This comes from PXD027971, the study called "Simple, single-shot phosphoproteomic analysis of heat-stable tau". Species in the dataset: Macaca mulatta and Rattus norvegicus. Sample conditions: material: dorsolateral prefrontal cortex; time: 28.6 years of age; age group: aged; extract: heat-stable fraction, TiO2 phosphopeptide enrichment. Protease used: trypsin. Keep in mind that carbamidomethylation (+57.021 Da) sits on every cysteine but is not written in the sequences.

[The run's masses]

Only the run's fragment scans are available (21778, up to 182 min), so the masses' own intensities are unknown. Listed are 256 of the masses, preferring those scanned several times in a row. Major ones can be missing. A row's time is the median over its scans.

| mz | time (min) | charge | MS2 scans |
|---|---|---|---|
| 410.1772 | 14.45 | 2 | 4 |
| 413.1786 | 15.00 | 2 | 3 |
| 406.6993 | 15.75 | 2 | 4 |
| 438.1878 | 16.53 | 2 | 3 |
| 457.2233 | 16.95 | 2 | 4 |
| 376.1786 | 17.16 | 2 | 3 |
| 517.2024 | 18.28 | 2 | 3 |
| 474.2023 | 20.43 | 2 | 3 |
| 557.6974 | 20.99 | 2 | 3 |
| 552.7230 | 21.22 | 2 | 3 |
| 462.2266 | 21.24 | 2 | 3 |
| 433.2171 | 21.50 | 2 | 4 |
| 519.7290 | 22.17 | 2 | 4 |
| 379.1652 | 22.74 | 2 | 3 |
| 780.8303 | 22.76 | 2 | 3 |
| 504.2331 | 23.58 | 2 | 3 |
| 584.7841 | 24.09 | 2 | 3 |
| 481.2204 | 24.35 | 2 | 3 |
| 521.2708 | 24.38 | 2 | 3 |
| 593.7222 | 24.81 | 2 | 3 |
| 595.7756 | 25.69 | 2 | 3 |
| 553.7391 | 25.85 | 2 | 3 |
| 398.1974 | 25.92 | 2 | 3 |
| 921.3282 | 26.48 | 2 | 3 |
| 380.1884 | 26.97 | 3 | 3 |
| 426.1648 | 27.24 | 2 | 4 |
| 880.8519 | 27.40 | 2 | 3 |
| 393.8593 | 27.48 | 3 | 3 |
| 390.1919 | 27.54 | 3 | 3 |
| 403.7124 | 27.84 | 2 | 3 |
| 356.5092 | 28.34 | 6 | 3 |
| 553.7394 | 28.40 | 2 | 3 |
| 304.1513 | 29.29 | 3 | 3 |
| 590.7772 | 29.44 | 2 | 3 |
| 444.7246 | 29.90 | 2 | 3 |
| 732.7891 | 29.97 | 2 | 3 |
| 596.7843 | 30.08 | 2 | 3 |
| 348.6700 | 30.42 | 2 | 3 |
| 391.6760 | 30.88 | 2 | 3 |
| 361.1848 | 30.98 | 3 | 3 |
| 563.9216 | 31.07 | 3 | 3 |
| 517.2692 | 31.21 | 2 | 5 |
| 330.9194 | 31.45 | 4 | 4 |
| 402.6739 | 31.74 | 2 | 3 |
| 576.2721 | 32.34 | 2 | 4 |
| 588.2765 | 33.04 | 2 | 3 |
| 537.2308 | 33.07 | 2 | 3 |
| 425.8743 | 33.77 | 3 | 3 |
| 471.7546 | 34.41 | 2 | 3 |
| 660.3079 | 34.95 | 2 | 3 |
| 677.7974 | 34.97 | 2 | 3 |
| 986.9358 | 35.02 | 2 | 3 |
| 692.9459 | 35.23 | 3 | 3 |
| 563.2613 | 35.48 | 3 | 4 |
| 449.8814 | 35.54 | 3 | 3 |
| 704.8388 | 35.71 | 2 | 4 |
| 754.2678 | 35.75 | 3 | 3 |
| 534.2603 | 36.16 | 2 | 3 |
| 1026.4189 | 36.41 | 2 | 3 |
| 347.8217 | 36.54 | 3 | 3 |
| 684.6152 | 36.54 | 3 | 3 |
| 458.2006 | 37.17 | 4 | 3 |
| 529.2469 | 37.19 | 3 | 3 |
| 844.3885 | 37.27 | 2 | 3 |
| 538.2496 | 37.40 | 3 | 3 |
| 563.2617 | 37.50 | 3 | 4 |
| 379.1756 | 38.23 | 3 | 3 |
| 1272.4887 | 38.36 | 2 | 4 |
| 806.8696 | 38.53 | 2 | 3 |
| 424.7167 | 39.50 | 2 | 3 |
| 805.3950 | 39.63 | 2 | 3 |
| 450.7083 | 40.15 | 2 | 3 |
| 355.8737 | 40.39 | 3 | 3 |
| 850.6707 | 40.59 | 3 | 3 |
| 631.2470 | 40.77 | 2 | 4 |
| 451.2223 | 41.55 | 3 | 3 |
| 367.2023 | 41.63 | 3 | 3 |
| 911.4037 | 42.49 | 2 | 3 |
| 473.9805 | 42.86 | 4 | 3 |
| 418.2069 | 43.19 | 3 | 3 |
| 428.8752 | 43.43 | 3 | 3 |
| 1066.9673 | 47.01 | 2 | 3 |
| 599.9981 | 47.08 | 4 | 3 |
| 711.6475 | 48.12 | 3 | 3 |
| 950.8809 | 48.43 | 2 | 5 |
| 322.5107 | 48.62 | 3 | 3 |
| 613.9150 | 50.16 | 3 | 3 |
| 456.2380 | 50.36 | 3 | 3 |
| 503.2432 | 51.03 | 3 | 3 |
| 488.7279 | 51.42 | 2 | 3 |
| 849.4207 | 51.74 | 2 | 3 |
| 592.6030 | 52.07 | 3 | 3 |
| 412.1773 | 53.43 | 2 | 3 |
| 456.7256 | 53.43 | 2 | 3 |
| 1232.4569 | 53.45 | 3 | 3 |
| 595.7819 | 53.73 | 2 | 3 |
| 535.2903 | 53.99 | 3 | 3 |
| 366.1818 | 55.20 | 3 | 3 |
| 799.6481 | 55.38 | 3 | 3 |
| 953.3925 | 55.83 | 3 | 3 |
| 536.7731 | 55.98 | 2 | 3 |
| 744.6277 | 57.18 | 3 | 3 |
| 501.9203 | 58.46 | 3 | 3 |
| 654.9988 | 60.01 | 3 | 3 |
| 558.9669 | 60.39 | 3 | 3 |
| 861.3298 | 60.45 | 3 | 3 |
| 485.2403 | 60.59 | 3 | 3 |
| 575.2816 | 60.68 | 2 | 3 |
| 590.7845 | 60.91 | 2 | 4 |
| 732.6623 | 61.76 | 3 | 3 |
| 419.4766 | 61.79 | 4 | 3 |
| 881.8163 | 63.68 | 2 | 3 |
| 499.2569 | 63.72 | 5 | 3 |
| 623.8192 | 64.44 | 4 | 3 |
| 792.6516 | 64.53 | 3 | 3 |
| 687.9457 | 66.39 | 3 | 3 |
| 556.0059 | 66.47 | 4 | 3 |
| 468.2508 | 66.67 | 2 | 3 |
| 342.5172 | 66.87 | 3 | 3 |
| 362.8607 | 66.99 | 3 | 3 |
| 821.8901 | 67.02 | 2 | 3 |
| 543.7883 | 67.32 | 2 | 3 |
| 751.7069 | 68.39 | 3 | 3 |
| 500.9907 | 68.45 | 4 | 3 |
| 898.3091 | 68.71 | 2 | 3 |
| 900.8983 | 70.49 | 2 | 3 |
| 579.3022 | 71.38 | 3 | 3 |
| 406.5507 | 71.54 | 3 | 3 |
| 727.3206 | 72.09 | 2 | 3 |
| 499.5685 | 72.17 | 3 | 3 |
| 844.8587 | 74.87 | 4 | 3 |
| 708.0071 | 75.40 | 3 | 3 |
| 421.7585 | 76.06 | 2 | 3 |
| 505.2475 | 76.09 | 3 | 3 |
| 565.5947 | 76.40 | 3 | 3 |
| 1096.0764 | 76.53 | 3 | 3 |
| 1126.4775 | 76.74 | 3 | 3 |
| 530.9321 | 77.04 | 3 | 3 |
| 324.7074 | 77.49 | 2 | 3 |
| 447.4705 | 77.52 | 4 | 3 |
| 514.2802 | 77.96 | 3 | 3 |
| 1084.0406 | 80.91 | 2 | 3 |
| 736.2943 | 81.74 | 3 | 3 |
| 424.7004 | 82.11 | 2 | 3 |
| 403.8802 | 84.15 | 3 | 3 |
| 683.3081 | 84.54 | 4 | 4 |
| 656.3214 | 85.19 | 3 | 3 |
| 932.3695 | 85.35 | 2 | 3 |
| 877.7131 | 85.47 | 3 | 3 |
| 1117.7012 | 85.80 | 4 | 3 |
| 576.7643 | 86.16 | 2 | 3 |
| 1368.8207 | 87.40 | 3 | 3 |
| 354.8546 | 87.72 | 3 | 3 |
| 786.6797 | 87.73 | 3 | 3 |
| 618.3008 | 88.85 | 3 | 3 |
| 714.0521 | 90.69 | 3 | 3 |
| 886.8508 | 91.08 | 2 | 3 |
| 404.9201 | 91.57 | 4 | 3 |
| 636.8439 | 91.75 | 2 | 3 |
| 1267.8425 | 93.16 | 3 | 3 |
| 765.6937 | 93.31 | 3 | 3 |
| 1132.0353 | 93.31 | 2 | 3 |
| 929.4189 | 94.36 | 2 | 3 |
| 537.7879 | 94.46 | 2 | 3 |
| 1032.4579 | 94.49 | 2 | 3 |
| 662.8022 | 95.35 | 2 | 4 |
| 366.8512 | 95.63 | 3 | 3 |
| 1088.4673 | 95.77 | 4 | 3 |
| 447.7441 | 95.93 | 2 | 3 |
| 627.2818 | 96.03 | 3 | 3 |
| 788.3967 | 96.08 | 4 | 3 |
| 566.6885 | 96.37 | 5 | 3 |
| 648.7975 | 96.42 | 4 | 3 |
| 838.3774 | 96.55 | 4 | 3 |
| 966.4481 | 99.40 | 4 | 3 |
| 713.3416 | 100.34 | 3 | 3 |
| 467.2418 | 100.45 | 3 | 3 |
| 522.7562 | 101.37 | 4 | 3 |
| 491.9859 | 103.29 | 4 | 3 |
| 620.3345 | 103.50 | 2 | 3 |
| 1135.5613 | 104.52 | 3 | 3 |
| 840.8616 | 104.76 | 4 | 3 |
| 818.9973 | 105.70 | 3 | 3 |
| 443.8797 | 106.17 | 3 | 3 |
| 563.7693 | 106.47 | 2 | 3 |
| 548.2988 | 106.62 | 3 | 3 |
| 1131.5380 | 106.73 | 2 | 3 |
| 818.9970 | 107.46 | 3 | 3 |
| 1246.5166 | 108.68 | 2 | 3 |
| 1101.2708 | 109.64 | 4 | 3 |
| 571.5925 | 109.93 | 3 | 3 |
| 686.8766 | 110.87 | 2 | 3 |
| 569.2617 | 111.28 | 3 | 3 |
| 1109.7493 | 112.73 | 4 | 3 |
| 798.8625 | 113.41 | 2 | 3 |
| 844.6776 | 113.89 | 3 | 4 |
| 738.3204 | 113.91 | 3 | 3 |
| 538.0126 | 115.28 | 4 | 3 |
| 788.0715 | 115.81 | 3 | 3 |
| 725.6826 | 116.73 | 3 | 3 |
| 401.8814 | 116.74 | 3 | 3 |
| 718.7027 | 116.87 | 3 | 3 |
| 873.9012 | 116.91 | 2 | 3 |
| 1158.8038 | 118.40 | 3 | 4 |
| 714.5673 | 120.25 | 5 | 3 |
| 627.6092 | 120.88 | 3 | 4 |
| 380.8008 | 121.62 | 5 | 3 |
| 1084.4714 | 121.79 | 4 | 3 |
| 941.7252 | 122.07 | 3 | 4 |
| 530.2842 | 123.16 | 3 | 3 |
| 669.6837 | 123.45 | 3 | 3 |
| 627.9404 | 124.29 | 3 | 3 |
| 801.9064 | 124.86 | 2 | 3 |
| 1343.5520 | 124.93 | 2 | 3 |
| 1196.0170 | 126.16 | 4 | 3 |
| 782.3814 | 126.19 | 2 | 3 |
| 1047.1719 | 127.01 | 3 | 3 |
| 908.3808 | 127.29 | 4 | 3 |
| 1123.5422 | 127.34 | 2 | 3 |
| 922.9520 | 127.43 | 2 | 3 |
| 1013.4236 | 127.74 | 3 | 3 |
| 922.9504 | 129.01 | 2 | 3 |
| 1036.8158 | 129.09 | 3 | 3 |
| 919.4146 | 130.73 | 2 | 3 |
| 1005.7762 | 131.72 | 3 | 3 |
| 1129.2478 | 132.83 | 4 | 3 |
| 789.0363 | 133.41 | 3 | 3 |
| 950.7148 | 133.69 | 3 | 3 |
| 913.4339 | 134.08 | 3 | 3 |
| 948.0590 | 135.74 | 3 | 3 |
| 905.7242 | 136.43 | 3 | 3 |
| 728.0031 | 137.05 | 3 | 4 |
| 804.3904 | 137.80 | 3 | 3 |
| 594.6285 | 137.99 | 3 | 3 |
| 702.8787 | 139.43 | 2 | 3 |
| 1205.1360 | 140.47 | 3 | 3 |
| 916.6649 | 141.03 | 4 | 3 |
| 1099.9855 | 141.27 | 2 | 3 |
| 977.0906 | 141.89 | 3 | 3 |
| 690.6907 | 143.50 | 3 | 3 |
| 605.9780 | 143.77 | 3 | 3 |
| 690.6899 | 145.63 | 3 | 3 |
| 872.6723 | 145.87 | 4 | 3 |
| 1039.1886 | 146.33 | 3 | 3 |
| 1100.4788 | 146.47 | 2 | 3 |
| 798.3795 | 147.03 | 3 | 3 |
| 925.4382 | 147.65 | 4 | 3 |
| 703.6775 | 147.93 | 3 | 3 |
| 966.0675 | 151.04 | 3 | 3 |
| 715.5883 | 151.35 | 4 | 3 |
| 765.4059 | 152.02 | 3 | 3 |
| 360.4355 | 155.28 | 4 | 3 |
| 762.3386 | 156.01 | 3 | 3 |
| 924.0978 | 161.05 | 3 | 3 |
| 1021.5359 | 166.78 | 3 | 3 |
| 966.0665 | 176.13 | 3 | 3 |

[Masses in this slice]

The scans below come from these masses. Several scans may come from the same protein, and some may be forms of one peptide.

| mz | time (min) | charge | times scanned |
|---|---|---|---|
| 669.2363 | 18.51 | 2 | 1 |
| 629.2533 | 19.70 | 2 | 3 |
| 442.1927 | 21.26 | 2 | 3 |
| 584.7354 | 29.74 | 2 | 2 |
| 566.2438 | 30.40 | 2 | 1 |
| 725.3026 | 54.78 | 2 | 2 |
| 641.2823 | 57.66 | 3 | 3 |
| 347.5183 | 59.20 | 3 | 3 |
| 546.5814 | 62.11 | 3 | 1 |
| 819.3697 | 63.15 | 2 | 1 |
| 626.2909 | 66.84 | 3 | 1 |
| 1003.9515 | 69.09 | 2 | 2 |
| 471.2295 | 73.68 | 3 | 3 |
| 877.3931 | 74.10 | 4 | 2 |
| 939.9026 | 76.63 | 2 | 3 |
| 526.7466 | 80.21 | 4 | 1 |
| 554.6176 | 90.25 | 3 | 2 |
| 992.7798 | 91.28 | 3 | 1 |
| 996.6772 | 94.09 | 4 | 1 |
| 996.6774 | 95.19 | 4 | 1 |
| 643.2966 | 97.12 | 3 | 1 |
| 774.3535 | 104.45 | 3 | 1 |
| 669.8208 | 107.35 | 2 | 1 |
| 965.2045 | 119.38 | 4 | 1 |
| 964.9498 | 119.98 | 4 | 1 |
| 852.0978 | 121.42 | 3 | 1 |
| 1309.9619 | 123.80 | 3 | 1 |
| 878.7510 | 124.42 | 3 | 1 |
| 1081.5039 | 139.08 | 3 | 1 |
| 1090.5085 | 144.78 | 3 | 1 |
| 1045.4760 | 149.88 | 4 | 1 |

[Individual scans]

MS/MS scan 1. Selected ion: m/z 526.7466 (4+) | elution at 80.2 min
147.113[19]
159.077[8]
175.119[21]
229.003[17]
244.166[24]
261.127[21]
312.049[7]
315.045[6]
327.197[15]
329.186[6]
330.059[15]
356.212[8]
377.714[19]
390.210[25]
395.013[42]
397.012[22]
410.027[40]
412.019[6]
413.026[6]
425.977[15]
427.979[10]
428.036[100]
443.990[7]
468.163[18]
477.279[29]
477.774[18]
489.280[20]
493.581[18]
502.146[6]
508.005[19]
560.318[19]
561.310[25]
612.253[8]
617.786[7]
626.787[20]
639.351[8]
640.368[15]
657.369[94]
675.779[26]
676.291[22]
Proposed sequence: KRHS[+79.9663]STGDSADAGPPAVGSAR (30%); KRHSS[+79.9663]TGDSADAGPPAVGSAR (30%); KRHSST[+79.9663]GDSADAGPPAVGSAR (15%); KRHSSTGDS[+79.9663]ADAGPPAVGSAR (10%)
From: Capping protein inhibiting regulator of actin dynamics (CRACD, A0A1D5R6L4)
Fragment ions (first sequence): 175.119 -> y1, 329.186 -> y7^2+, 377.714 -> y8^2+, 390.210 -> y4, 489.280 -> y5, 560.318 -> y6, 626.787 -> b13-H3PO4^2+, 639.351 -> y7-H2O, 657.369 -> y7, 675.779 -> b13^2+, 676.291 -> b5

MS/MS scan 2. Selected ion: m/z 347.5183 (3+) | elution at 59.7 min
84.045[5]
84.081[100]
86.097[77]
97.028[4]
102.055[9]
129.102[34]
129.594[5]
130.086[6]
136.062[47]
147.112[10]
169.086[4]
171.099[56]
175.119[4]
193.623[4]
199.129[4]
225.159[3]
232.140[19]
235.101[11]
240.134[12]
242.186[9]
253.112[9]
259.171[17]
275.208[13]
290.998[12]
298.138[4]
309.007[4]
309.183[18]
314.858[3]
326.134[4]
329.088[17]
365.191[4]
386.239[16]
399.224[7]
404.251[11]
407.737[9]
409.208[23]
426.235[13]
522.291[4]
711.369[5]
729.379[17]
Proposed sequence: KLS[+79.9663]DLEKK (99%)
From: CAP-Gly domain-containing protein (EGK_04303, G7N627)
Fragment ions: 84.045 -> E-H2O immonium, 84.081 -> K-NH3 immonium, 86.097 -> L/I immonium, 102.055 -> E immonium, 129.102 -> y1-H2O, 129.594 -> y2-NH3^2+, 130.086 -> y1-NH3, 147.112 -> y1, 193.623 -> y3-H2O^2+, 225.159 -> b2-NH3, 242.186 -> b2, 259.171 -> y4^2+, 275.208 -> y2, 314.858 -> prec-H3PO4^3+, 386.239 -> y3-H2O, 404.251 -> y3, 407.737 -> y7-H3PO4^2+, 426.235 -> b4-H3PO4

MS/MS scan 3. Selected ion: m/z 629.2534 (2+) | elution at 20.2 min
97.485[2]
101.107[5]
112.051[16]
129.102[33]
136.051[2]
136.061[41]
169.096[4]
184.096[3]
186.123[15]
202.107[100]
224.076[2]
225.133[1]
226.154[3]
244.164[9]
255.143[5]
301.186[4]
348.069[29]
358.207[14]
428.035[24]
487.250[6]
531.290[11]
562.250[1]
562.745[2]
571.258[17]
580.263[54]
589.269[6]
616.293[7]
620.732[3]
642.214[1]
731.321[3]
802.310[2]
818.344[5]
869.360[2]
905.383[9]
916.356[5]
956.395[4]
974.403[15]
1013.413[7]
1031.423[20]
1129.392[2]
Proposed sequence: KGS[+79.9663]SSDEEGGPK (95%)
From: A-kinase anchor protein 12 isoform 1 (AKAP12, H9G276)
Fragment ions: 101.107 -> a1, 129.102 -> y1-H2O, 169.096 -> b2-NH3, 186.123 -> b2, 226.154 -> y2-H2O, 244.164 -> y2, 255.143 -> b3-H3PO4, 301.186 -> y3, 358.207 -> y4, 487.250 -> y5, 580.263 -> prec-H3PO4^2+, 616.293 -> y6, 620.732 -> prec-NH3^2+, 642.214 -> b6, 731.321 -> y7, 802.310 -> b8-H3PO4, 818.344 -> y8, 905.383 -> y9, 916.356 -> b10-H3PO4, 974.403 -> y10-H3PO4, 1013.413 -> b11-H3PO4, 1031.423 -> y11-H3PO4, 1129.392 -> y11

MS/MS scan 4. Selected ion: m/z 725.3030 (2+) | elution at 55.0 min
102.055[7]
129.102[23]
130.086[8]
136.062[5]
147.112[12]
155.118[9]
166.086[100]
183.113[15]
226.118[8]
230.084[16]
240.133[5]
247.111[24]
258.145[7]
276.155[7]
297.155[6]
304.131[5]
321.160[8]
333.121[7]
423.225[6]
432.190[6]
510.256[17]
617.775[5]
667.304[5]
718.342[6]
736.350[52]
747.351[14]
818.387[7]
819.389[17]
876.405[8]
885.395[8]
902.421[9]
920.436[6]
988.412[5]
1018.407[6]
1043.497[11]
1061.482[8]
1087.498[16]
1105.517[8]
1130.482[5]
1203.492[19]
Proposed sequence: VM[+15.9949]GQTT[+79.9663]PESFEK (95%); VM[+15.9949]GQT[+79.9663]TPESFEK (5%)
From: A-kinase anchor protein 12 isoform 1 (AKAP12, H9G276)
Fragment ions (first sequence): 102.055 -> E immonium, 129.102 -> y1-H2O, 130.086 -> y1-NH3, 147.112 -> y1, 183.113 -> b2-CH4SO, 240.133 -> b3-CH4SO, 247.111 -> b2, 258.145 -> y2-H2O, 276.155 -> y2, 304.131 -> b3, 333.121 -> internal M[+15.9949]GQ, 423.225 -> y3, 432.190 -> b4, 510.256 -> y4, 718.342 -> y6-H2O, 736.350 -> y6, 819.389 -> y7-H3PO4, 920.436 -> y8-H3PO4, 1018.407 -> y8, 1105.517 -> y10-H3PO4, 1203.492 -> y10

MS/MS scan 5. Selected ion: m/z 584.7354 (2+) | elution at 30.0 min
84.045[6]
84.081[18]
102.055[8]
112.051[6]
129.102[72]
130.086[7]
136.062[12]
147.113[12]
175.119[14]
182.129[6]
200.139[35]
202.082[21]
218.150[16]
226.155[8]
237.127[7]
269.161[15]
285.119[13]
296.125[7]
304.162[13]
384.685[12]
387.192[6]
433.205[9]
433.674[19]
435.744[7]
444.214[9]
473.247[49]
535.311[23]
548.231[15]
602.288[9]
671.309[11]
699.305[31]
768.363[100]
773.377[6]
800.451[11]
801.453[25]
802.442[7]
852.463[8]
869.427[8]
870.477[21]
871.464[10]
Proposed sequence: NSTPS[+79.9663]EPGSGR (99%)
From: Heparin binding growth factor (HDGF, H9EWD6)
Fragment ions: 84.045 -> E-H2O immonium, 102.055 -> E immonium, 175.119 -> y1, 202.082 -> b2, 237.127 -> y5^2+, 285.119 -> b3-H2O, 384.685 -> y8-H3PO4^2+, 433.674 -> y8^2+, 473.247 -> y5, 602.288 -> y6, 671.309 -> y7-H3PO4, 768.363 -> y8-H3PO4

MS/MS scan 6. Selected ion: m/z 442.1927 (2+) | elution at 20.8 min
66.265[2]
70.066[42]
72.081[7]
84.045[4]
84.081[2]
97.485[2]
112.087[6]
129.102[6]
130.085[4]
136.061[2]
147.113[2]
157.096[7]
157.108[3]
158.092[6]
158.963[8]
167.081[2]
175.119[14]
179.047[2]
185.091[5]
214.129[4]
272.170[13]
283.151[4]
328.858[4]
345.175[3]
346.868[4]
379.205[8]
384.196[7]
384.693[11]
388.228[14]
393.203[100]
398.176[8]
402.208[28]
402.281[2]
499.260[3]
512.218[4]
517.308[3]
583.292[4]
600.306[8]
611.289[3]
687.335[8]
Proposed sequence: RGS[+79.9663]DGGVR (99%)
From: SH3 domain-binding protein 5 (EGK_02005, A0A8J8Y1G1)
Fragment ions: 72.081 -> V immonium, 112.087 -> R-NH3 immonium, 129.102 -> internal GV-CO, 157.096 -> internal GV, 157.108 -> y1-H2O, 158.092 -> y1-NH3, 175.119 -> y1, 214.129 -> b2, 283.151 -> b3-H3PO4, 388.228 -> y4, 393.203 -> prec-H3PO4^2+, 398.176 -> b4-H3PO4, 512.218 -> b6-H3PO4, 611.289 -> b7-H3PO4

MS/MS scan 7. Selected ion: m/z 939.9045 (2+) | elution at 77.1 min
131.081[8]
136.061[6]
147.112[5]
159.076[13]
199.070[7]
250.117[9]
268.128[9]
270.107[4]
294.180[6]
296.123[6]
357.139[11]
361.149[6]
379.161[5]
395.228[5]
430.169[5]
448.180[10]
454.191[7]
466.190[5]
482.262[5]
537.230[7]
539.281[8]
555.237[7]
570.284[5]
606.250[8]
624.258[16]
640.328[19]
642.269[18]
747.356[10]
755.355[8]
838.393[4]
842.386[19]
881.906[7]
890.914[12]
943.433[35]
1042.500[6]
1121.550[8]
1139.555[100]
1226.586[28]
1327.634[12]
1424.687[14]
Proposed sequence: SAES[+79.9663]PTSPVTSDTGSTFK (99%)
From: A-kinase anchor protein 12 isoform 1 (AKAP12, H9G276)
Fragment ions: 131.081 -> a2, 147.112 -> y1, 159.076 -> b2, 270.107 -> b3-H2O, 294.180 -> y2, 357.139 -> b4-H3PO4, 395.228 -> y3, 454.191 -> b5-H3PO4, 482.262 -> y4, 539.281 -> y5, 555.237 -> b6-H3PO4, 570.284 -> y11^2+, 640.328 -> y6, 642.269 -> b7-H3PO4, 747.356 -> y15-H3PO4^2+, 755.355 -> y7, 838.393 -> b9-H3PO4, 842.386 -> y8, 890.914 -> prec-H3PO4^2+, 943.433 -> y9, 1042.500 -> y10, 1121.550 -> y11-H2O, 1139.555 -> y11, 1226.586 -> y12, 1327.634 -> y13, 1424.687 -> y14

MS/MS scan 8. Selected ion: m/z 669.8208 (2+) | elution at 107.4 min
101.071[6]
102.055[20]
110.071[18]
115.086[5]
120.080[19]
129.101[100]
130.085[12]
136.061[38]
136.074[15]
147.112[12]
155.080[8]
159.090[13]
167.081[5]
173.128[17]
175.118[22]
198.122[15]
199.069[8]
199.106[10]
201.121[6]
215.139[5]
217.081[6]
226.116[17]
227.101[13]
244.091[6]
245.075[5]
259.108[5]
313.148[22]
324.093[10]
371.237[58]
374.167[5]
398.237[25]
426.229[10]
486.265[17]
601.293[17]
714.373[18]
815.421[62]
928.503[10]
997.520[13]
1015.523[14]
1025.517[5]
Proposed sequence: S[+79.9663]GVSITIDDPVR (90%); SGVS[+79.9663]ITIDDPVR (5%)
From: Apoptotic chromatin condensation inducer in the nucleus (ACIN1, A0A1D5QZ94)
Fragment ions (first sequence): 173.128 -> internal SI-CO, 175.118 -> y1, 201.121 -> internal SI, 215.139 -> internal IT, 226.116 -> b3-H3PO4, 313.148 -> b4-H3PO4, 324.093 -> b3, 371.237 -> y3, 426.229 -> b5-H3PO4, 486.265 -> y4, 601.293 -> y5, 714.373 -> y6, 815.421 -> y7, 928.503 -> y8, 997.520 -> y9-H2O

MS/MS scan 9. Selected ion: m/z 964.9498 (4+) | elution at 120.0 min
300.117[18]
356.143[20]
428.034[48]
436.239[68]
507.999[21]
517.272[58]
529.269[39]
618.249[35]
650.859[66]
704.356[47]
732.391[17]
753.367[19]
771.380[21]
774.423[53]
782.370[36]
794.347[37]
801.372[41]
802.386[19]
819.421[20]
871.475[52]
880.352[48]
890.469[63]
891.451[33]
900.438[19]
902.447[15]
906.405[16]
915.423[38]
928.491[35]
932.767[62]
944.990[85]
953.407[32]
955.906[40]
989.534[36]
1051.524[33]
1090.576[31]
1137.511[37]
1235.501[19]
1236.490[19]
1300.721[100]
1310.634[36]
Proposed sequence: TAESVTSLPSQNNGTTS[+79.9663]PDPFESQPLTVASSKPSSAR isolated at M+1 (15%); TAES[+79.9663]VTSLPSQNNGTTSPDPFESQPLTVASSKPSSAR isolated at M+1 (10%); TAESVTS[+79.9663]LPSQNNGTTSPDPFESQPLTVASSKPSSAR isolated at M+1 (10%); TAESVT[+79.9663]SLPSQNNGTTSPDPFESQPLTVASSKPSSAR isolated at M+1 (5%)
From: Epsin 2 (EPN2, F7H3R9), if the peptide is right
Fragment ions (first sequence): 517.272 -> y5, 650.859 -> y13^2+, 732.391 -> y7, 771.380 -> b8-H2O, 819.421 -> y8, 890.469 -> y9, 944.990 -> y18^2+, 989.534 -> y10, 1090.576 -> y11, 1300.721 -> y13

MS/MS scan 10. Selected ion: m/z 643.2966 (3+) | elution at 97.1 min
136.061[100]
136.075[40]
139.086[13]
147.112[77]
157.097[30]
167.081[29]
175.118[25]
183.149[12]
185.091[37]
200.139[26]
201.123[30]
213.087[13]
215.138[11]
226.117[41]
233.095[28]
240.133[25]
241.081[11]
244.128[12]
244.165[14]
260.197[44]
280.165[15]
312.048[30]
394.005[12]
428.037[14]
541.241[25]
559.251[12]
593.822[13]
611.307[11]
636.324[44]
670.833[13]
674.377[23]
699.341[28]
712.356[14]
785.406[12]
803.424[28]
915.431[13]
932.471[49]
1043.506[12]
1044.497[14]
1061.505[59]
Proposed sequence: EMKTS[+79.9663]PLEEEEREIK (98%)
From: Apoptotic chromatin condensation inducer in the nucleus (ACIN1, A0A1D5QZ94)
Fragment ions: 147.112 -> y1, 233.095 -> a2, 260.197 -> y2, 559.251 -> b5-H3PO4, 636.324 -> y10^2+, 670.833 -> y11-H3PO4^2+, 674.377 -> y5, 785.406 -> y6-H2O, 803.424 -> y6, 915.431 -> y7-NH3, 932.471 -> y7, 1043.506 -> y8-H2O, 1061.505 -> y8

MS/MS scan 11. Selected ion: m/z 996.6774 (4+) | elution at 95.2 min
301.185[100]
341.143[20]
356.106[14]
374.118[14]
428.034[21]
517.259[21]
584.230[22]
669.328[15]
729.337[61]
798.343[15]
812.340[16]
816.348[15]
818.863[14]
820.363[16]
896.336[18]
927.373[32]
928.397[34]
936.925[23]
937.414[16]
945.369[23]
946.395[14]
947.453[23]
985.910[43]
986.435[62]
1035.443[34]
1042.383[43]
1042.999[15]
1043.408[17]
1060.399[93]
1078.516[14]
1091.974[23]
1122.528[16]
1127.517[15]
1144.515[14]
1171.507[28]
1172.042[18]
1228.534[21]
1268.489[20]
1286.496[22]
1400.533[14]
Proposed sequence: EDEKGGDVDDPENQNS[+79.9663]ALVDTDASGGLTKESPDTN[+0.9840]GPK isolated at M+1 (60%)
From: A-kinase anchor protein 12 isoform 1 (AKAP12, H9G276), if the peptide is right
Fragment ions: 301.185 -> y3, 341.143 -> internal PEN, 356.106 -> b3-H2O, 374.118 -> b3, 517.259 -> y5, 729.337 -> y7, 812.340 -> b8-H2O, 927.373 -> b9-H2O, 936.925 -> y19-H2O^2+, 937.414 -> y19-NH3^2+, 945.369 -> b9, 1042.383 -> b10-H2O, 1042.999 -> y21-H2O^2+, 1060.399 -> b10, 1078.516 -> y22-H2O^2+, 1268.489 -> b12-H2O, 1286.496 -> b12, 1400.533 -> b13

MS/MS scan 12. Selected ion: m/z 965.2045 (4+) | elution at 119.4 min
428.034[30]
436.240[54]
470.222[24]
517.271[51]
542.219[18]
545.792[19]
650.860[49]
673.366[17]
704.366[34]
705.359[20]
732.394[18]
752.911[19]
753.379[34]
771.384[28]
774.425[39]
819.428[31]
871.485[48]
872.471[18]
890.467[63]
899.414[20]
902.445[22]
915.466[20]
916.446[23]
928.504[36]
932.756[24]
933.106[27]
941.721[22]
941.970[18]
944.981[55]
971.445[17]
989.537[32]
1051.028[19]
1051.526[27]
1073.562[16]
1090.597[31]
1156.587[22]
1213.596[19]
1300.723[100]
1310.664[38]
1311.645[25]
Proposed sequence: TAESVTSLPSQNNGTTS[+79.9663]PDPFESQPLTVASSKPSSAR isolated at M+2 (25%); TAES[+79.9663]VTSLPSQNNGTTSPDPFESQPLTVASSKPSSAR isolated at M+2 (20%); TAESVTS[+79.9663]LPSQNNGTTSPDPFESQPLTVASSKPSSAR isolated at M+2 (15%); T[+79.9663]AESVTSLPSQNNGTTSPDPFESQPLTVASSKPSSAR isolated at M+2 (5%)
From: Epsin 2 (EPN2, F7H3R9), if the peptide is right
Fragment ions (first sequence): 470.222 -> b5-H2O, 517.271 -> y5, 545.792 -> y11^2+, 650.860 -> y13^2+, 732.394 -> y7, 771.384 -> b8-H2O, 819.428 -> y8, 872.471 -> y9-H2O, 890.467 -> y9, 944.981 -> y18^2+, 989.537 -> y10, 1051.028 -> y20^2+, 1051.526 -> y20^2+ M+1, 1073.562 -> y11-NH3, 1090.597 -> y11, 1300.723 -> y13

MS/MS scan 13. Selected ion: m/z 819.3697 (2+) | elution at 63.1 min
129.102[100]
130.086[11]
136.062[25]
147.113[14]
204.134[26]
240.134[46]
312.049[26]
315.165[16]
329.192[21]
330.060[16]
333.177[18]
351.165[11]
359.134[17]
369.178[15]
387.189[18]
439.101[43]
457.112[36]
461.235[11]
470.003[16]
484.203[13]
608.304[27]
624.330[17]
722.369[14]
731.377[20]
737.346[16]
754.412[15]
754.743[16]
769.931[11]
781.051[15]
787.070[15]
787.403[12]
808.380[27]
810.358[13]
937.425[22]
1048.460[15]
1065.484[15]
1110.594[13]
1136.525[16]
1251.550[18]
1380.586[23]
Proposed sequence: EKEDAQEAEFQEGK (99%)
From: A-kinase anchor protein 12 isoform 1 (AKAP12, H9G276)
Fragment ions: 129.102 -> y1-H2O, 130.086 -> y1-NH3, 147.113 -> y1, 204.134 -> y2, 240.134 -> b2-H2O, 315.165 -> y3-H2O, 333.177 -> y3, 369.178 -> b3-H2O, 387.189 -> b3, 461.235 -> y4, 484.203 -> b4-H2O, 608.304 -> y5, 737.346 -> y6, 808.380 -> y7, 810.358 -> prec-H2O^2+, 937.425 -> y8, 1048.460 -> y9-NH3, 1065.484 -> y9, 1136.525 -> y10, 1251.550 -> y11, 1380.586 -> y12

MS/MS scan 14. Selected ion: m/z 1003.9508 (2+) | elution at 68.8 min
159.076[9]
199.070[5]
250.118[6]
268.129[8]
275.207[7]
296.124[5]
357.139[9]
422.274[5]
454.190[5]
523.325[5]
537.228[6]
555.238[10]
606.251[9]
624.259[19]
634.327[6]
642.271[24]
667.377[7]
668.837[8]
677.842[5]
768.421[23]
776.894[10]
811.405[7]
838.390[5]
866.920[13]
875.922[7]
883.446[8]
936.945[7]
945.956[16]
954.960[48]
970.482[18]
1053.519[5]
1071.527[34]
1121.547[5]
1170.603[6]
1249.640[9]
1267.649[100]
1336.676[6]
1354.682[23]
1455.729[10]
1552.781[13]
Relative to scan 7, this peptide measures about 128.09 Da heavier. The peaks in common include that scan's b2. Moved by the same mass: that scan's y1 to 275.207 (y2 here), y2 to 422.274 (y3 here), y3 to 523.325 (y4 here), y5 to 667.377 (y6 here), y6 to 768.421 (y7 here).
Proposed sequence: SAES[+79.9663]PTSPVTSDTGSTFKK (99%)
From: A-kinase anchor protein 12 isoform 1 (AKAP12, H9G276)
Fragment ions: 159.076 -> b2, 275.207 -> y2, 357.139 -> b4-H3PO4, 422.274 -> y3, 454.190 -> b5-H3PO4, 523.325 -> y4, 555.238 -> b6-H3PO4, 634.327 -> y12^2+, 642.271 -> b7-H3PO4, 667.377 -> y6, 668.837 -> y13-H2O^2+, 677.842 -> y13^2+, 768.421 -> y7, 776.894 -> y15^2+, 811.405 -> y16-H3PO4^2+, 838.390 -> b9-H3PO4, 875.922 -> y17-H3PO4^2+, 883.446 -> y8, 954.960 -> prec-H3PO4^2+, 970.482 -> y9, 1053.519 -> y10-H2O, 1071.527 -> y10, 1170.603 -> y11, 1249.640 -> y12-H2O, 1267.649 -> y12, 1336.676 -> y13-H2O, 1354.682 -> y13, 1455.729 -> y14, 1552.781 -> y15

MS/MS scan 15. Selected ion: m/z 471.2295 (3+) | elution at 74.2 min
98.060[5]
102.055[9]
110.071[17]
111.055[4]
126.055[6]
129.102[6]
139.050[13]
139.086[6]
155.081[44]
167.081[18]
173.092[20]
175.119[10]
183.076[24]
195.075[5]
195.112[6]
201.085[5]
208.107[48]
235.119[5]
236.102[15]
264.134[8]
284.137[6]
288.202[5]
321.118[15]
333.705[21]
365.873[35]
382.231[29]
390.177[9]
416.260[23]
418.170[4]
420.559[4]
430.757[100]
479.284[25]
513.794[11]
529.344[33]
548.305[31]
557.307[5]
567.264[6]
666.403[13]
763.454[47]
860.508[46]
Proposed sequence: EASS[+79.9663]PPPHIQLR (95%)
From: Apoptotic chromatin condensation inducer in the nucleus (ACIN1, A0A1D5QZ94)
Fragment ions: 102.055 -> a1, 110.071 -> H immonium, 173.092 -> a2, 175.119 -> y1, 183.076 -> b2-H2O, 195.112 -> internal PP, 201.085 -> b2, 235.119 -> internal PH, 288.202 -> y2, 333.705 -> y5^2+, 382.231 -> y6^2+, 416.260 -> y3, 430.757 -> y7^2+, 479.284 -> y8^2+, 513.794 -> y9-H3PO4^2+, 529.344 -> y4, 557.307 -> y10-H3PO4^2+, 666.403 -> y5, 763.454 -> y6, 860.508 -> y7

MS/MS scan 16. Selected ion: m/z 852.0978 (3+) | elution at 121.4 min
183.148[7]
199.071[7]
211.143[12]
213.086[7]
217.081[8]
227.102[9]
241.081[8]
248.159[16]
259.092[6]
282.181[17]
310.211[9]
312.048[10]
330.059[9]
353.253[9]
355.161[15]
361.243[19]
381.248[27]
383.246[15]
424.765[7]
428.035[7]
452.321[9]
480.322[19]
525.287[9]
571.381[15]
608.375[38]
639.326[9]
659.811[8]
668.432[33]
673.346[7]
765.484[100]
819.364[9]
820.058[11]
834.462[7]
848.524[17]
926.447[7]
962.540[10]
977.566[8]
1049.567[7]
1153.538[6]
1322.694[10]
Proposed sequence: APLVVQPEQTASEEET[+79.9663]PPPLLTK (98%)
From: Apoptotic chromatin condensation inducer in the nucleus (ACIN1, A0A1D5QZ94)
Fragment ions: 183.148 -> internal PL-CO, 199.071 -> internal SE-H2O, 211.143 -> internal PL, 217.081 -> internal SE, 227.102 -> internal PE, 241.081 -> internal EE-H2O, 248.159 -> y2, 259.092 -> internal EE, 282.181 -> b3, 310.211 -> internal PLV, 353.253 -> a4, 355.161 -> internal QPE, 361.243 -> y3, 381.248 -> b4, 383.246 -> y7^2+, 424.765 -> y8-H3PO4^2+, 452.321 -> a5, 480.322 -> b5, 571.381 -> y5, 608.375 -> b6, 668.432 -> y6, 765.484 -> y7, 834.462 -> b8, 848.524 -> y8-H3PO4, 977.566 -> y9-H3PO4

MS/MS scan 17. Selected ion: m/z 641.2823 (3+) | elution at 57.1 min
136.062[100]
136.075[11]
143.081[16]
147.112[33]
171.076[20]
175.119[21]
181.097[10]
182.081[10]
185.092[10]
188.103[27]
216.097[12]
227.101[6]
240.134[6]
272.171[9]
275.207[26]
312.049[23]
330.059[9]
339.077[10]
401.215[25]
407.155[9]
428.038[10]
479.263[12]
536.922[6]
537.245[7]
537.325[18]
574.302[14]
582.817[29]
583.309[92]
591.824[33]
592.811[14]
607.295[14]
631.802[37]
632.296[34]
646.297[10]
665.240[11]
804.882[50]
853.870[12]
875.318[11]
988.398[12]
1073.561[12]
Proposed sequence: none found

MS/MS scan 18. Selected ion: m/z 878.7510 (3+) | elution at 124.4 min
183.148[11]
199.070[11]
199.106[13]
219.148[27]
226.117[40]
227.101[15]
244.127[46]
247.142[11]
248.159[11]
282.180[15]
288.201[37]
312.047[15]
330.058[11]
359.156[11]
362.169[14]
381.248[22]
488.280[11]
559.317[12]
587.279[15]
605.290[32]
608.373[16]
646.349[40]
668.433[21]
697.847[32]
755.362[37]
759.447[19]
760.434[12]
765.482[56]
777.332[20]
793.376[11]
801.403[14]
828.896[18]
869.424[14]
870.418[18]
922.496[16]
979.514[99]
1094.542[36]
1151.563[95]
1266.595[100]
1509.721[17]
Relative to scan 16, the neutral mass is about 79.96 Da heavier. The peaks in common include scan 16's b3, b4, b6, y2, y6 and y7.
Proposed sequence: APLVVQPEQTAS[+79.9663]EEET[+79.9663]PPPLLTK (65%); APLVVQPEQT[+79.9663]ASEEET[+79.9663]PPPLLTK (20%); APLVVQPEQT[+79.9663]AS[+79.9663]EEETPPPLLTK (5%)
From: Apoptotic chromatin condensation inducer in the nucleus (ACIN1, A0A1D5QZ94)
Fragment ions (first sequence): 248.159 -> y2, 282.180 -> b3, 381.248 -> b4, 608.373 -> b6, 668.433 -> y6, 765.482 -> y7, 777.332 -> y13-H2O^2+

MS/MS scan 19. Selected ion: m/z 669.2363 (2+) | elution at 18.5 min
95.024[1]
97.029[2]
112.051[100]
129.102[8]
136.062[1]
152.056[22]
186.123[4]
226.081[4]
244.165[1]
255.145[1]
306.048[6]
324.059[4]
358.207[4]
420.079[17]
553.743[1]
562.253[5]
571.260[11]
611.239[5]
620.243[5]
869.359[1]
Proposed sequence: KGS[+79.9663]S[+79.9663]SDEEGGPK (40%); KGS[+79.9663]SS[+79.9663]DEEGGPK (30%); KGSS[+79.9663]S[+79.9663]DEEGGPK (15%)
From: A-kinase anchor protein 12 isoform 1 (AKAP12, H9G276)
Fragment ions (first sequence): 129.102 -> y1-H2O, 186.123 -> b2, 244.165 -> y2, 255.145 -> b3-H3PO4, 358.207 -> y4, 620.243 -> prec-H3PO4^2+

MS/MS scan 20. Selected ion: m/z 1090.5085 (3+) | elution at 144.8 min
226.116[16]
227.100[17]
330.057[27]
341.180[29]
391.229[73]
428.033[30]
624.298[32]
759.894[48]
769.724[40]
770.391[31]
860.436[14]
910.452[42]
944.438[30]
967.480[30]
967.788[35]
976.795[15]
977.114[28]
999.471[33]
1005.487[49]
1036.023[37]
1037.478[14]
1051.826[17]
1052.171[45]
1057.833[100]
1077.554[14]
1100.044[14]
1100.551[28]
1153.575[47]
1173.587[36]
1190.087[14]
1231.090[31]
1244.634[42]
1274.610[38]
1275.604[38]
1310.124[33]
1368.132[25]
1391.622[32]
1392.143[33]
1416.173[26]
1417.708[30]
Proposed sequence: ASLS[+79.9663]PDASDFEHITAETPSRPLSSTSNPFK (70%); AS[+79.9663]LSPDASDFEHITAETPSRPLSSTSNPFK (15%)
From: Sperm antigen with calponin homology and coiled-coil domains 1 (SPECC1, F6YFS0)
Fragment ions (first sequence): 341.180 -> b4-H3PO4, 391.229 -> y3, 624.298 -> b7-H3PO4, 759.894 -> y14^2+, 910.452 -> y17^2+, 1057.833 -> prec-H3PO4^3+, 1077.554 -> y10, 1100.044 -> y20^2+, 1100.551 -> y20^2+ M+1, 1173.587 -> y21^2+, 1231.090 -> y22^2+, 1274.610 -> y23^2+, 1310.124 -> y24^2+, 1416.173 -> y26^2+

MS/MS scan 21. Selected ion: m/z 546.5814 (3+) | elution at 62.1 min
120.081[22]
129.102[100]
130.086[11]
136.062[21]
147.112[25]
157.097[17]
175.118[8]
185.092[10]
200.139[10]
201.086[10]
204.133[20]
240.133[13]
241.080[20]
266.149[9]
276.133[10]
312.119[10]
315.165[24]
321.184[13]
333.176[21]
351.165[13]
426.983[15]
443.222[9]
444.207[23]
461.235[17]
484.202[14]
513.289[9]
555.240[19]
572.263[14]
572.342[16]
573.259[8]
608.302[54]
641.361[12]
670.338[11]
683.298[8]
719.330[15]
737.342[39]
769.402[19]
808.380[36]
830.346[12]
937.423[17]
Same neutral mass as scan 13, at another charge. Shared peaks include that scan's y1, y2, y3, y4, y5, y6, y7 and y8.
Proposed sequence: EKEDAQEAEFQEGK (99%)
From: A-kinase anchor protein 12 isoform 1 (AKAP12, H9G276)
Fragment ions: 120.081 -> F immonium, 129.102 -> y1-H2O, 130.086 -> y1-NH3, 147.112 -> y1, 185.092 -> b3-H2O^2+, 201.086 -> internal EA, 204.133 -> y2, 240.133 -> b2-H2O, 276.133 -> internal FQ, 315.165 -> y3-H2O, 333.176 -> y3, 443.222 -> y4-H2O, 444.207 -> y4-NH3, 461.235 -> y4, 484.202 -> b4-H2O, 555.240 -> b5-H2O, 608.302 -> y5, 683.298 -> b6-H2O, 719.330 -> y6-H2O, 737.342 -> y6, 808.380 -> y7, 830.346 -> b7, 937.423 -> y8

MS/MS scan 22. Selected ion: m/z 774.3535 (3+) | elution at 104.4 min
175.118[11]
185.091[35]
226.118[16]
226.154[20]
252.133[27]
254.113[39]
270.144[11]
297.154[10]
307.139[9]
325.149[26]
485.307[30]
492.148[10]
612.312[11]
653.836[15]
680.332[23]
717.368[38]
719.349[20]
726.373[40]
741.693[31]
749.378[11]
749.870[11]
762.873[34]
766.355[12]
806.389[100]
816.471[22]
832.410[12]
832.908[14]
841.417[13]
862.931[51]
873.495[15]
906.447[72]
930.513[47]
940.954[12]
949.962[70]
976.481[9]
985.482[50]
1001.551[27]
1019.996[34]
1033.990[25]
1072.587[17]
Proposed sequence: SPS[+79.9663]ASSLSSMSSVASSVSSRPSR (85%)
From: CAP-Gly domain-containing protein (EGK_04303, G7N627)
Fragment ions: 175.118 -> y1, 185.091 -> b2, 254.113 -> b3-H3PO4, 325.149 -> b4-H3PO4, 492.148 -> b5-H2O, 653.836 -> y13^2+, 741.693 -> prec-H3PO4^3+, 762.873 -> y15^2+, 806.389 -> y16^2+, 862.931 -> y17^2+, 906.447 -> y18^2+, 940.954 -> y19-H2O^2+, 949.962 -> y19^2+, 976.481 -> y20-H2O^2+, 985.482 -> y20^2+, 1019.996 -> y21-H3PO4^2+

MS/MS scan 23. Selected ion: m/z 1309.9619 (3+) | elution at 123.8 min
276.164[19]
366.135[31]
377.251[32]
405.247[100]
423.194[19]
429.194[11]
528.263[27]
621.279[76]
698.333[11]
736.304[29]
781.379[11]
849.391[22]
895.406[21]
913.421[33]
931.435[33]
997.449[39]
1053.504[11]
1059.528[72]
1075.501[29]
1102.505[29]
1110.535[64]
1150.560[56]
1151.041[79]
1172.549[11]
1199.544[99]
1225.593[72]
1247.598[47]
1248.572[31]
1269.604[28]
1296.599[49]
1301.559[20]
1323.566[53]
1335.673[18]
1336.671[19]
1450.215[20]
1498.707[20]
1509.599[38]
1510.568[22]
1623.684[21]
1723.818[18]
Proposed sequence: not identified

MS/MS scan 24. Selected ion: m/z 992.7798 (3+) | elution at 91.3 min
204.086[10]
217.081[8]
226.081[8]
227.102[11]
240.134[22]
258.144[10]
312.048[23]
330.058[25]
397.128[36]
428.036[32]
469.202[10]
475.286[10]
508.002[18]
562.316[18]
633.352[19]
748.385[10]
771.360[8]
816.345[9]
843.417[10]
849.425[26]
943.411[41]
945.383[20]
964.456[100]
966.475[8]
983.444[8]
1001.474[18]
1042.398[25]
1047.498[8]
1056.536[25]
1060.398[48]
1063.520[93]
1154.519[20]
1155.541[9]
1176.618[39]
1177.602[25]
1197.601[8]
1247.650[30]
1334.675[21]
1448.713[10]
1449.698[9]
Proposed sequence: EDEKGGDVDDPENQNSALVDTDASGGLTK (90%)
From: A-kinase anchor protein 12 isoform 1 (AKAP12, H9G276)
Fragment ions: 217.081 -> a2, 227.102 -> internal PE, 240.134 -> internal EK-H2O, 258.144 -> internal EK, 469.202 -> internal PENQ, 475.286 -> y5, 562.316 -> y6, 633.352 -> y7, 748.385 -> y8, 849.425 -> y9, 945.383 -> b9, 964.456 -> y10, 1042.398 -> b10-H2O, 1060.398 -> b10, 1063.520 -> y11, 1176.618 -> y12, 1247.650 -> y13, 1334.675 -> y14, 1448.713 -> y15

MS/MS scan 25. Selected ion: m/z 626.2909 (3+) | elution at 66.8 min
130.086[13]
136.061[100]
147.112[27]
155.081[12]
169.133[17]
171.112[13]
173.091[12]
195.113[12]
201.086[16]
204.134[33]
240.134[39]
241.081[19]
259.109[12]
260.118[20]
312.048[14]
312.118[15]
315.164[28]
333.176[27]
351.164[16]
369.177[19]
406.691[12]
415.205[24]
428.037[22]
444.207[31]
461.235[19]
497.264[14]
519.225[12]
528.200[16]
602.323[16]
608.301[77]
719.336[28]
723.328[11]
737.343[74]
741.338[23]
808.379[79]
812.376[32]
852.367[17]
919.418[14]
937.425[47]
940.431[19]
Against scan 13, the neutral mass is about 239.13 Da heavier. Recurring here: that scan's y1, y2, y3, y4, y5, y6, y7 and y8.
Proposed sequence: [-17.0265]-QKEKEDAQEAEFQEGK (99%)
From: A-kinase anchor protein 12 isoform 1 (AKAP12, H9G276)
Fragment ions: 130.086 -> y1-NH3, 147.112 -> y1, 173.091 -> internal EA-CO, 201.086 -> internal EA, 204.134 -> y2, 240.134 -> b2, 315.164 -> y3-H2O, 333.176 -> y3, 351.164 -> b3-H2O, 369.177 -> b3, 406.691 -> b7^2+, 444.207 -> y4-NH3, 461.235 -> y4, 497.264 -> b4, 608.301 -> y5, 719.336 -> y6-H2O, 723.328 -> b6-H2O, 737.343 -> y6, 741.338 -> b6, 808.379 -> y7, 812.376 -> b7, 919.418 -> y8-H2O, 937.425 -> y8, 940.431 -> b8

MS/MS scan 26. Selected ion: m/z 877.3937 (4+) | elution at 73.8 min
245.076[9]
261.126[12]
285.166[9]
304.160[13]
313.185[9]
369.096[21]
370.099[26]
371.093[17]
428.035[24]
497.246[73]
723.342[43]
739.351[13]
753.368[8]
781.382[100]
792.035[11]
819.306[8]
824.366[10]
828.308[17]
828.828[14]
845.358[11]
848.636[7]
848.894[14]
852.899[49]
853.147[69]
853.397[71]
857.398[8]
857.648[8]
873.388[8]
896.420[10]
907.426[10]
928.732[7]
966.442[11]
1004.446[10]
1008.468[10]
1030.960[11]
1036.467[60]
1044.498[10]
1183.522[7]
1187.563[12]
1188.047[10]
Proposed sequence: AGRPDPEPSEPSKEGQESSDRQPPS[+79.9663]PPGPEER (85%)
From: Capping protein inhibiting regulator of actin dynamics (CRACD, A0A1D5R6L4)
Fragment ions: 285.166 -> b3, 304.160 -> y2, 313.185 -> internal PSK, 497.246 -> b5, 723.342 -> b7, 739.351 -> b14^2+, 781.382 -> y7, 824.366 -> y22^3+, 852.899 -> prec-H3PO4^4+, 853.147 -> prec-H3PO4^4+ M+1, 853.397 -> prec-H3PO4^4+ M+2, 907.426 -> b9, 928.732 -> y25^3+, 966.442 -> y18-H3PO4^2+, 1008.468 -> a10, 1030.960 -> y19-H3PO4^2+, 1036.467 -> b10

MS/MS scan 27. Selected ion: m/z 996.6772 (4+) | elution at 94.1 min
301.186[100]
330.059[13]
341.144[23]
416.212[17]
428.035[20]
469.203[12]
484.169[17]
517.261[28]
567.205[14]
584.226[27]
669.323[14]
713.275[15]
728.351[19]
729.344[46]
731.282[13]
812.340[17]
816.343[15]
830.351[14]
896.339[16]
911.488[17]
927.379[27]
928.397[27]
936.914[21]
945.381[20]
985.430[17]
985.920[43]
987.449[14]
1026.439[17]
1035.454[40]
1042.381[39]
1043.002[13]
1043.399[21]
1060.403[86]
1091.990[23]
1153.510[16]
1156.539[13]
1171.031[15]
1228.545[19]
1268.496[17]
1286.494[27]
Proposed sequence: EDEKGGDVDDPENQNSALVDTDAS[+79.9663]GGLTKESPDTN[+0.9840]GPK isolated at M+1 (90%)
From: A-kinase anchor protein 12 isoform 1 (AKAP12, H9G276)
Fragment ions: 301.186 -> y3, 341.144 -> internal PEN, 416.212 -> y4, 469.203 -> internal PENQ, 517.261 -> y5, 713.275 -> b7-H2O, 729.344 -> y7, 731.282 -> b7, 812.340 -> b8-H2O, 830.351 -> b8, 927.379 -> b9-H2O, 928.397 -> y18^2+, 936.914 -> y19-H3PO4^2+, 945.381 -> b9, 985.920 -> y19^2+, 1026.439 -> y20-H2O^2+, 1035.454 -> y20^2+, 1042.381 -> b10-H2O, 1043.002 -> y21-H3PO4^2+, 1043.399 -> b10-NH3, 1060.403 -> b10, 1091.990 -> y21^2+, 1156.539 -> y11-H2O, 1171.031 -> y23^2+, 1268.496 -> b12-H2O, 1286.494 -> b12

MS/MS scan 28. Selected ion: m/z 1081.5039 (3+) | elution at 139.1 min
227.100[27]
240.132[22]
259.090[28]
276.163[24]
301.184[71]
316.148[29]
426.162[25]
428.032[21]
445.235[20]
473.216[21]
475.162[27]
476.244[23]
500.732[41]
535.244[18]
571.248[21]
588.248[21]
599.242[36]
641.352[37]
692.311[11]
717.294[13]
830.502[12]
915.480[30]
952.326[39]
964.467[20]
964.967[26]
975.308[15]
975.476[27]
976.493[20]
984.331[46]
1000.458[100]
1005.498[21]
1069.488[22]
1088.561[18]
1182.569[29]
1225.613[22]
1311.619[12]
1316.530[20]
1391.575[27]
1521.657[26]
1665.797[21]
Proposed sequence: SEEEIEPM[+15.9949]EGPAPPVLIQLS[+79.9663]PPNTDAETR (90%)
From: Apoptotic chromatin condensation inducer in the nucleus (ACIN1, A0A1D5QZ94)
Fragment ions: 276.163 -> y2, 475.162 -> b4, 476.244 -> y4, 500.732 -> y9^2+, 535.244 -> y10-H3PO4^2+, 588.248 -> b5, 599.242 -> internal PM[+15.9949]EGPA, 692.311 -> y6, 717.294 -> b6, 915.480 -> y17-H3PO4^2+, 964.467 -> y17^2+, 964.967 -> y17^2+ M+1, 1000.458 -> y9, 1069.488 -> y10-H3PO4, 1182.569 -> y11-H3PO4, 1391.575 -> y12-NH3, 1521.657 -> y13

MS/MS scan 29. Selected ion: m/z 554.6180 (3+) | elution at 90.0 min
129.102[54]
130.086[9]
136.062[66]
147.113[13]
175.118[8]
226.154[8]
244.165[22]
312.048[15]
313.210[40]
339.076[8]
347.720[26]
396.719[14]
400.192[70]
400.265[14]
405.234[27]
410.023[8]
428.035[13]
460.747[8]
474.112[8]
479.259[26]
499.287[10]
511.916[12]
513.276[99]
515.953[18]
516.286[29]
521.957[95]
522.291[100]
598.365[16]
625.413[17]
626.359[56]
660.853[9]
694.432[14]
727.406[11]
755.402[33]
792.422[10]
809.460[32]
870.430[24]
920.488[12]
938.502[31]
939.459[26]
Proposed sequence: RAGDLLEDS[+79.9663]PKRPK (99%)
From: Heparin binding growth factor (HDGF, H9EWD6)
Fragment ions: 129.102 -> y1-H2O, 130.086 -> y1-NH3, 147.113 -> y1, 226.154 -> y2-H2O, 244.165 -> y2, 313.210 -> y5^2+, 347.720 -> y6-H3PO4^2+, 400.192 -> b4, 400.265 -> y3, 405.234 -> y7-H3PO4^2+, 513.276 -> b5, 521.957 -> prec-H3PO4^3+, 522.291 -> prec-H3PO4^3+ M+1, 598.365 -> a6, 625.413 -> y5, 626.359 -> b6, 660.853 -> b12-H3PO4^2+, 694.432 -> y6-H3PO4, 727.406 -> a7, 755.402 -> b7, 809.460 -> y7-H3PO4, 870.430 -> b8, 938.502 -> y8-H3PO4

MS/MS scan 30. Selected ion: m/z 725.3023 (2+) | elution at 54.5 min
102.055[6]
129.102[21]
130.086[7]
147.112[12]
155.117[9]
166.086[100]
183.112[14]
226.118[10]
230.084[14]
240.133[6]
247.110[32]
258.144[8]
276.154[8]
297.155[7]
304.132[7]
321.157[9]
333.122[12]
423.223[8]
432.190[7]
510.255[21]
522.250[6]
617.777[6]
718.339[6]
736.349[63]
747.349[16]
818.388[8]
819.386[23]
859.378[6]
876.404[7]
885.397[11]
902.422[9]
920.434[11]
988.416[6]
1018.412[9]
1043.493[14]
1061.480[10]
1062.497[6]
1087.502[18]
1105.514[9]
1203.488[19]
The same precursor as scan 4. Shared peaks include that scan's b4, y1, y2, y3, y4, y6, y8 and y10.
Proposed sequence: VM[+15.9949]GQTT[+79.9663]PESFEK (95%); VM[+15.9949]GQT[+79.9663]TPESFEK (5%)
From: A-kinase anchor protein 12 isoform 1 (AKAP12, H9G276)
Fragment ions (first sequence): 102.055 -> E immonium, 129.102 -> y1-H2O, 130.086 -> y1-NH3, 147.112 -> y1, 183.112 -> b2-CH4SO, 240.133 -> b3-CH4SO, 247.110 -> b2, 258.144 -> y2-H2O, 276.154 -> y2, 304.132 -> b3, 333.122 -> internal M[+15.9949]GQ, 423.223 -> y3, 432.190 -> b4, 510.255 -> y4, 718.339 -> y6-H2O, 736.349 -> y6, 819.386 -> y7-H3PO4, 920.434 -> y8-H3PO4, 1018.412 -> y8, 1105.514 -> y10-H3PO4, 1203.488 -> y10

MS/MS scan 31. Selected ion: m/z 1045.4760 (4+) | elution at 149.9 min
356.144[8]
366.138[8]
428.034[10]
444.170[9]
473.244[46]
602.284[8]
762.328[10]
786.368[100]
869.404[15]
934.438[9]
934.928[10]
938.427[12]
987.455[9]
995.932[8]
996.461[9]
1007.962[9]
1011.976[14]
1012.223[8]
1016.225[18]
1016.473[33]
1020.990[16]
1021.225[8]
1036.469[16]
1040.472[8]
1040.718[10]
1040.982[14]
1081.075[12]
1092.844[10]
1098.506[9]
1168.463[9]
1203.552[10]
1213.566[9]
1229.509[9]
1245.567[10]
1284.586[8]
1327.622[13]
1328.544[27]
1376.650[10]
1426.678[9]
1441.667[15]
Proposed sequence: EAENPEGEEKEAATLEGERPLLMEVEKNST[+79.9663]PSEPGSGR isolated at M+2 (50%); EAENPEGEEKEAATLEGERPLLMEVEKNS[+79.9663]TPSEPGSGR isolated at M+2 (5%)
From: Heparin binding growth factor (HDGF, H9EWD6), if the peptide is right
Fragment ions (first sequence): 444.170 -> b4, 473.244 -> y5, 602.284 -> y6, 786.368 -> y8, 869.404 -> y9-H3PO4, 1040.472 -> prec-H2O^4+, 1040.718 -> prec-NH3^4+, 1168.463 -> y11, 1327.622 -> y13-H3PO4, 1376.650 -> b25^2+, 1426.678 -> y14-H3PO4

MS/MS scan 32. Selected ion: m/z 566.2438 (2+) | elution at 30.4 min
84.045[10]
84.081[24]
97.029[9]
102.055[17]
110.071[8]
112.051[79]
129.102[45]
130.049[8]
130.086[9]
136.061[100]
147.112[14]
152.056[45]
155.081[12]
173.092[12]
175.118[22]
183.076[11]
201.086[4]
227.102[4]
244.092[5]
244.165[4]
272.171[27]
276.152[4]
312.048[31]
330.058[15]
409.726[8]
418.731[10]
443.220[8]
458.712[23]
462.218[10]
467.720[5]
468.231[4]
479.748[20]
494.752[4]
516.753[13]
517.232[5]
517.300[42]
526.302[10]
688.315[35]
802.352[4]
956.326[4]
Proposed sequence: EAENPEGEEK (99%)
From: Heparin binding growth factor (HDGF, H9EWD6)
Fragment ions: 84.045 -> E-H2O immonium, 84.081 -> K-NH3 immonium, 102.055 -> a1, 129.102 -> y1-H2O, 130.086 -> y1-NH3, 147.112 -> y1, 173.092 -> a2, 183.076 -> b2-H2O, 201.086 -> b2, 276.152 -> y2, 462.218 -> y4, 688.315 -> y6, 802.352 -> y7

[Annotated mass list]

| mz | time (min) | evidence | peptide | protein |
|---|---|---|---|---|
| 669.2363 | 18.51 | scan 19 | KGS[+79.9663]S[+79.9663]SDEEGGPK (site uncertain) | AKAP12 |
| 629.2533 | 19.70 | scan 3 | KGS[+79.9663]SSDEEGGPK | AKAP12 |
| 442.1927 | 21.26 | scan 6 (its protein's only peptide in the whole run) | RGS[+79.9663]DGGVR | SH3 domain-binding protein 5 (A0A8J8Y1G1) (rests on one peptide) |
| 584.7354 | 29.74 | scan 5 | NSTPS[+79.9663]EPGSGR | HDGF |
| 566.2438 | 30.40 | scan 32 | EAENPEGEEK | HDGF |
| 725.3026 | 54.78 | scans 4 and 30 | VM[+15.9949]GQTT[+79.9663]PESFEK (site uncertain) | AKAP12 |
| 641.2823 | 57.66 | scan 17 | unassigned | - |
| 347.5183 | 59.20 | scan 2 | KLS[+79.9663]DLEKK | CAP-Gly domain-containing protein (G7N627) |
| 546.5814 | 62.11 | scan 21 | EKEDAQEAEFQEGK | AKAP12 |
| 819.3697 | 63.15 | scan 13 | EKEDAQEAEFQEGK | AKAP12 |
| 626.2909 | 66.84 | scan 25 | [-17.0265]-QKEKEDAQEAEFQEGK | AKAP12 |
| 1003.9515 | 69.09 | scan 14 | SAES[+79.9663]PTSPVTSDTGSTFKK | AKAP12 |
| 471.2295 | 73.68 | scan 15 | EASS[+79.9663]PPPHIQLR | ACIN1 |
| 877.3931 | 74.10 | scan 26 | AGRPDPEPSEPSKEGQESSDRQPPS[+79.9663]PPGPEER | CRACD |
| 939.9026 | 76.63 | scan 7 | SAES[+79.9663]PTSPVTSDTGSTFK | AKAP12 |
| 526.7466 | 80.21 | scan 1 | KRHS[+79.9663]STGDSADAGPPAVGSAR (site uncertain) | CRACD |
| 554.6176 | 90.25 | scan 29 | RAGDLLEDS[+79.9663]PKRPK | HDGF |
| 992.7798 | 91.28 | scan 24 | EDEKGGDVDDPENQNSALVDTDASGGLTK | AKAP12 |
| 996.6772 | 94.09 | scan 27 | EDEKGGDVDDPENQNSALVDTDAS[+79.9663]GGLTKESPDTN[+0.9840]GPK isolated at M+1 | AKAP12 |
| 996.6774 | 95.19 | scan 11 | EDEKGGDVDDPENQNS[+79.9663]ALVDTDASGGLTKESPDTN[+0.9840]GPK isolated at M+1 (uncertain) | AKAP12, if the peptide is right |
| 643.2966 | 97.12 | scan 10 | EMKTS[+79.9663]PLEEEEREIK | ACIN1 |
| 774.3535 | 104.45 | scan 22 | SPS[+79.9663]ASSLSSMSSVASSVSSRPSR | CAP-Gly domain-containing protein (G7N627) |
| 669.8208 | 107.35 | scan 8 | S[+79.9663]GVSITIDDPVR (site uncertain) | ACIN1 |
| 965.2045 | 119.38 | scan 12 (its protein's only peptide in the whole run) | TAESVTSLPSQNNGTTS[+79.9663]PDPFESQPLTVASSKPSSAR isolated at M+2 (only a guess) | EPN2, if the peptide is right (rests on one peptide) |
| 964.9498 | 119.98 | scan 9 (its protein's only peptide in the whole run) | TAESVTSLPSQNNGTTS[+79.9663]PDPFESQPLTVASSKPSSAR isolated at M+1 (only a guess) | EPN2, if the peptide is right (rests on one peptide) |
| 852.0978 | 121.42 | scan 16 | APLVVQPEQTASEEET[+79.9663]PPPLLTK | ACIN1 |
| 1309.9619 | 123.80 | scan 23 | unassigned | - |
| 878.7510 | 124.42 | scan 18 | APLVVQPEQTAS[+79.9663]EEET[+79.9663]PPPLLTK (site uncertain) | ACIN1 |
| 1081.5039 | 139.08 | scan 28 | SEEEIEPM[+15.9949]EGPAPPVLIQLS[+79.9663]PPNTDAETR | ACIN1 |
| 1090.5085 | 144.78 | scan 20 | ASLS[+79.9663]PDASDFEHITAETPSRPLSSTSNPFK (site uncertain) | SPECC1 |
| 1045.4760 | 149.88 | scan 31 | EAENPEGEEKEAATLEGERPLLMEVEKNST[+79.9663]PSEPGSGR isolated at M+2 (uncertain) | HDGF, if the peptide is right |

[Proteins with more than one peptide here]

- Scans 1 and 26: 2 peptides of Capping protein inhibiting regulator of actin dynamics (CRACD, A0A1D5R6L4). These scans cover residues 877-897 and 1000-1031 of its 1240 residues.
- Scans 2 and 22: 2 peptides of CAP-Gly domain-containing protein (EGK_04303, G7N627). These scans cover residues 310-332 and 1007-1014 of its 1438 residues.
- Scans 3, 4, 7, 13, 14, 19, 21, 24, 25, 27 and 30: 8 peptides of A-kinase anchor protein 12 isoform 1 (AKAP12, H9G276). These scans cover residues 281-299, 694-705, 1111-1122 and 1698-1751 of its 1783 residues. Scan 11 may belong here too.
- Scans 5, 29 and 32: 3 peptides of Heparin binding growth factor (HDGF, H9EWD6). These scans cover residues 157-180 and 198-208 of its 240 residues. Scan 31 may belong here too.
- Scans 8, 10, 15, 16, 18 and 28: 5 peptides of Apoptotic chromatin condensation inducer in the nucleus (ACIN1, A0A1D5QZ94). These scans cover residues 360-374, 398-461 and 986-997 of its 1340 residues.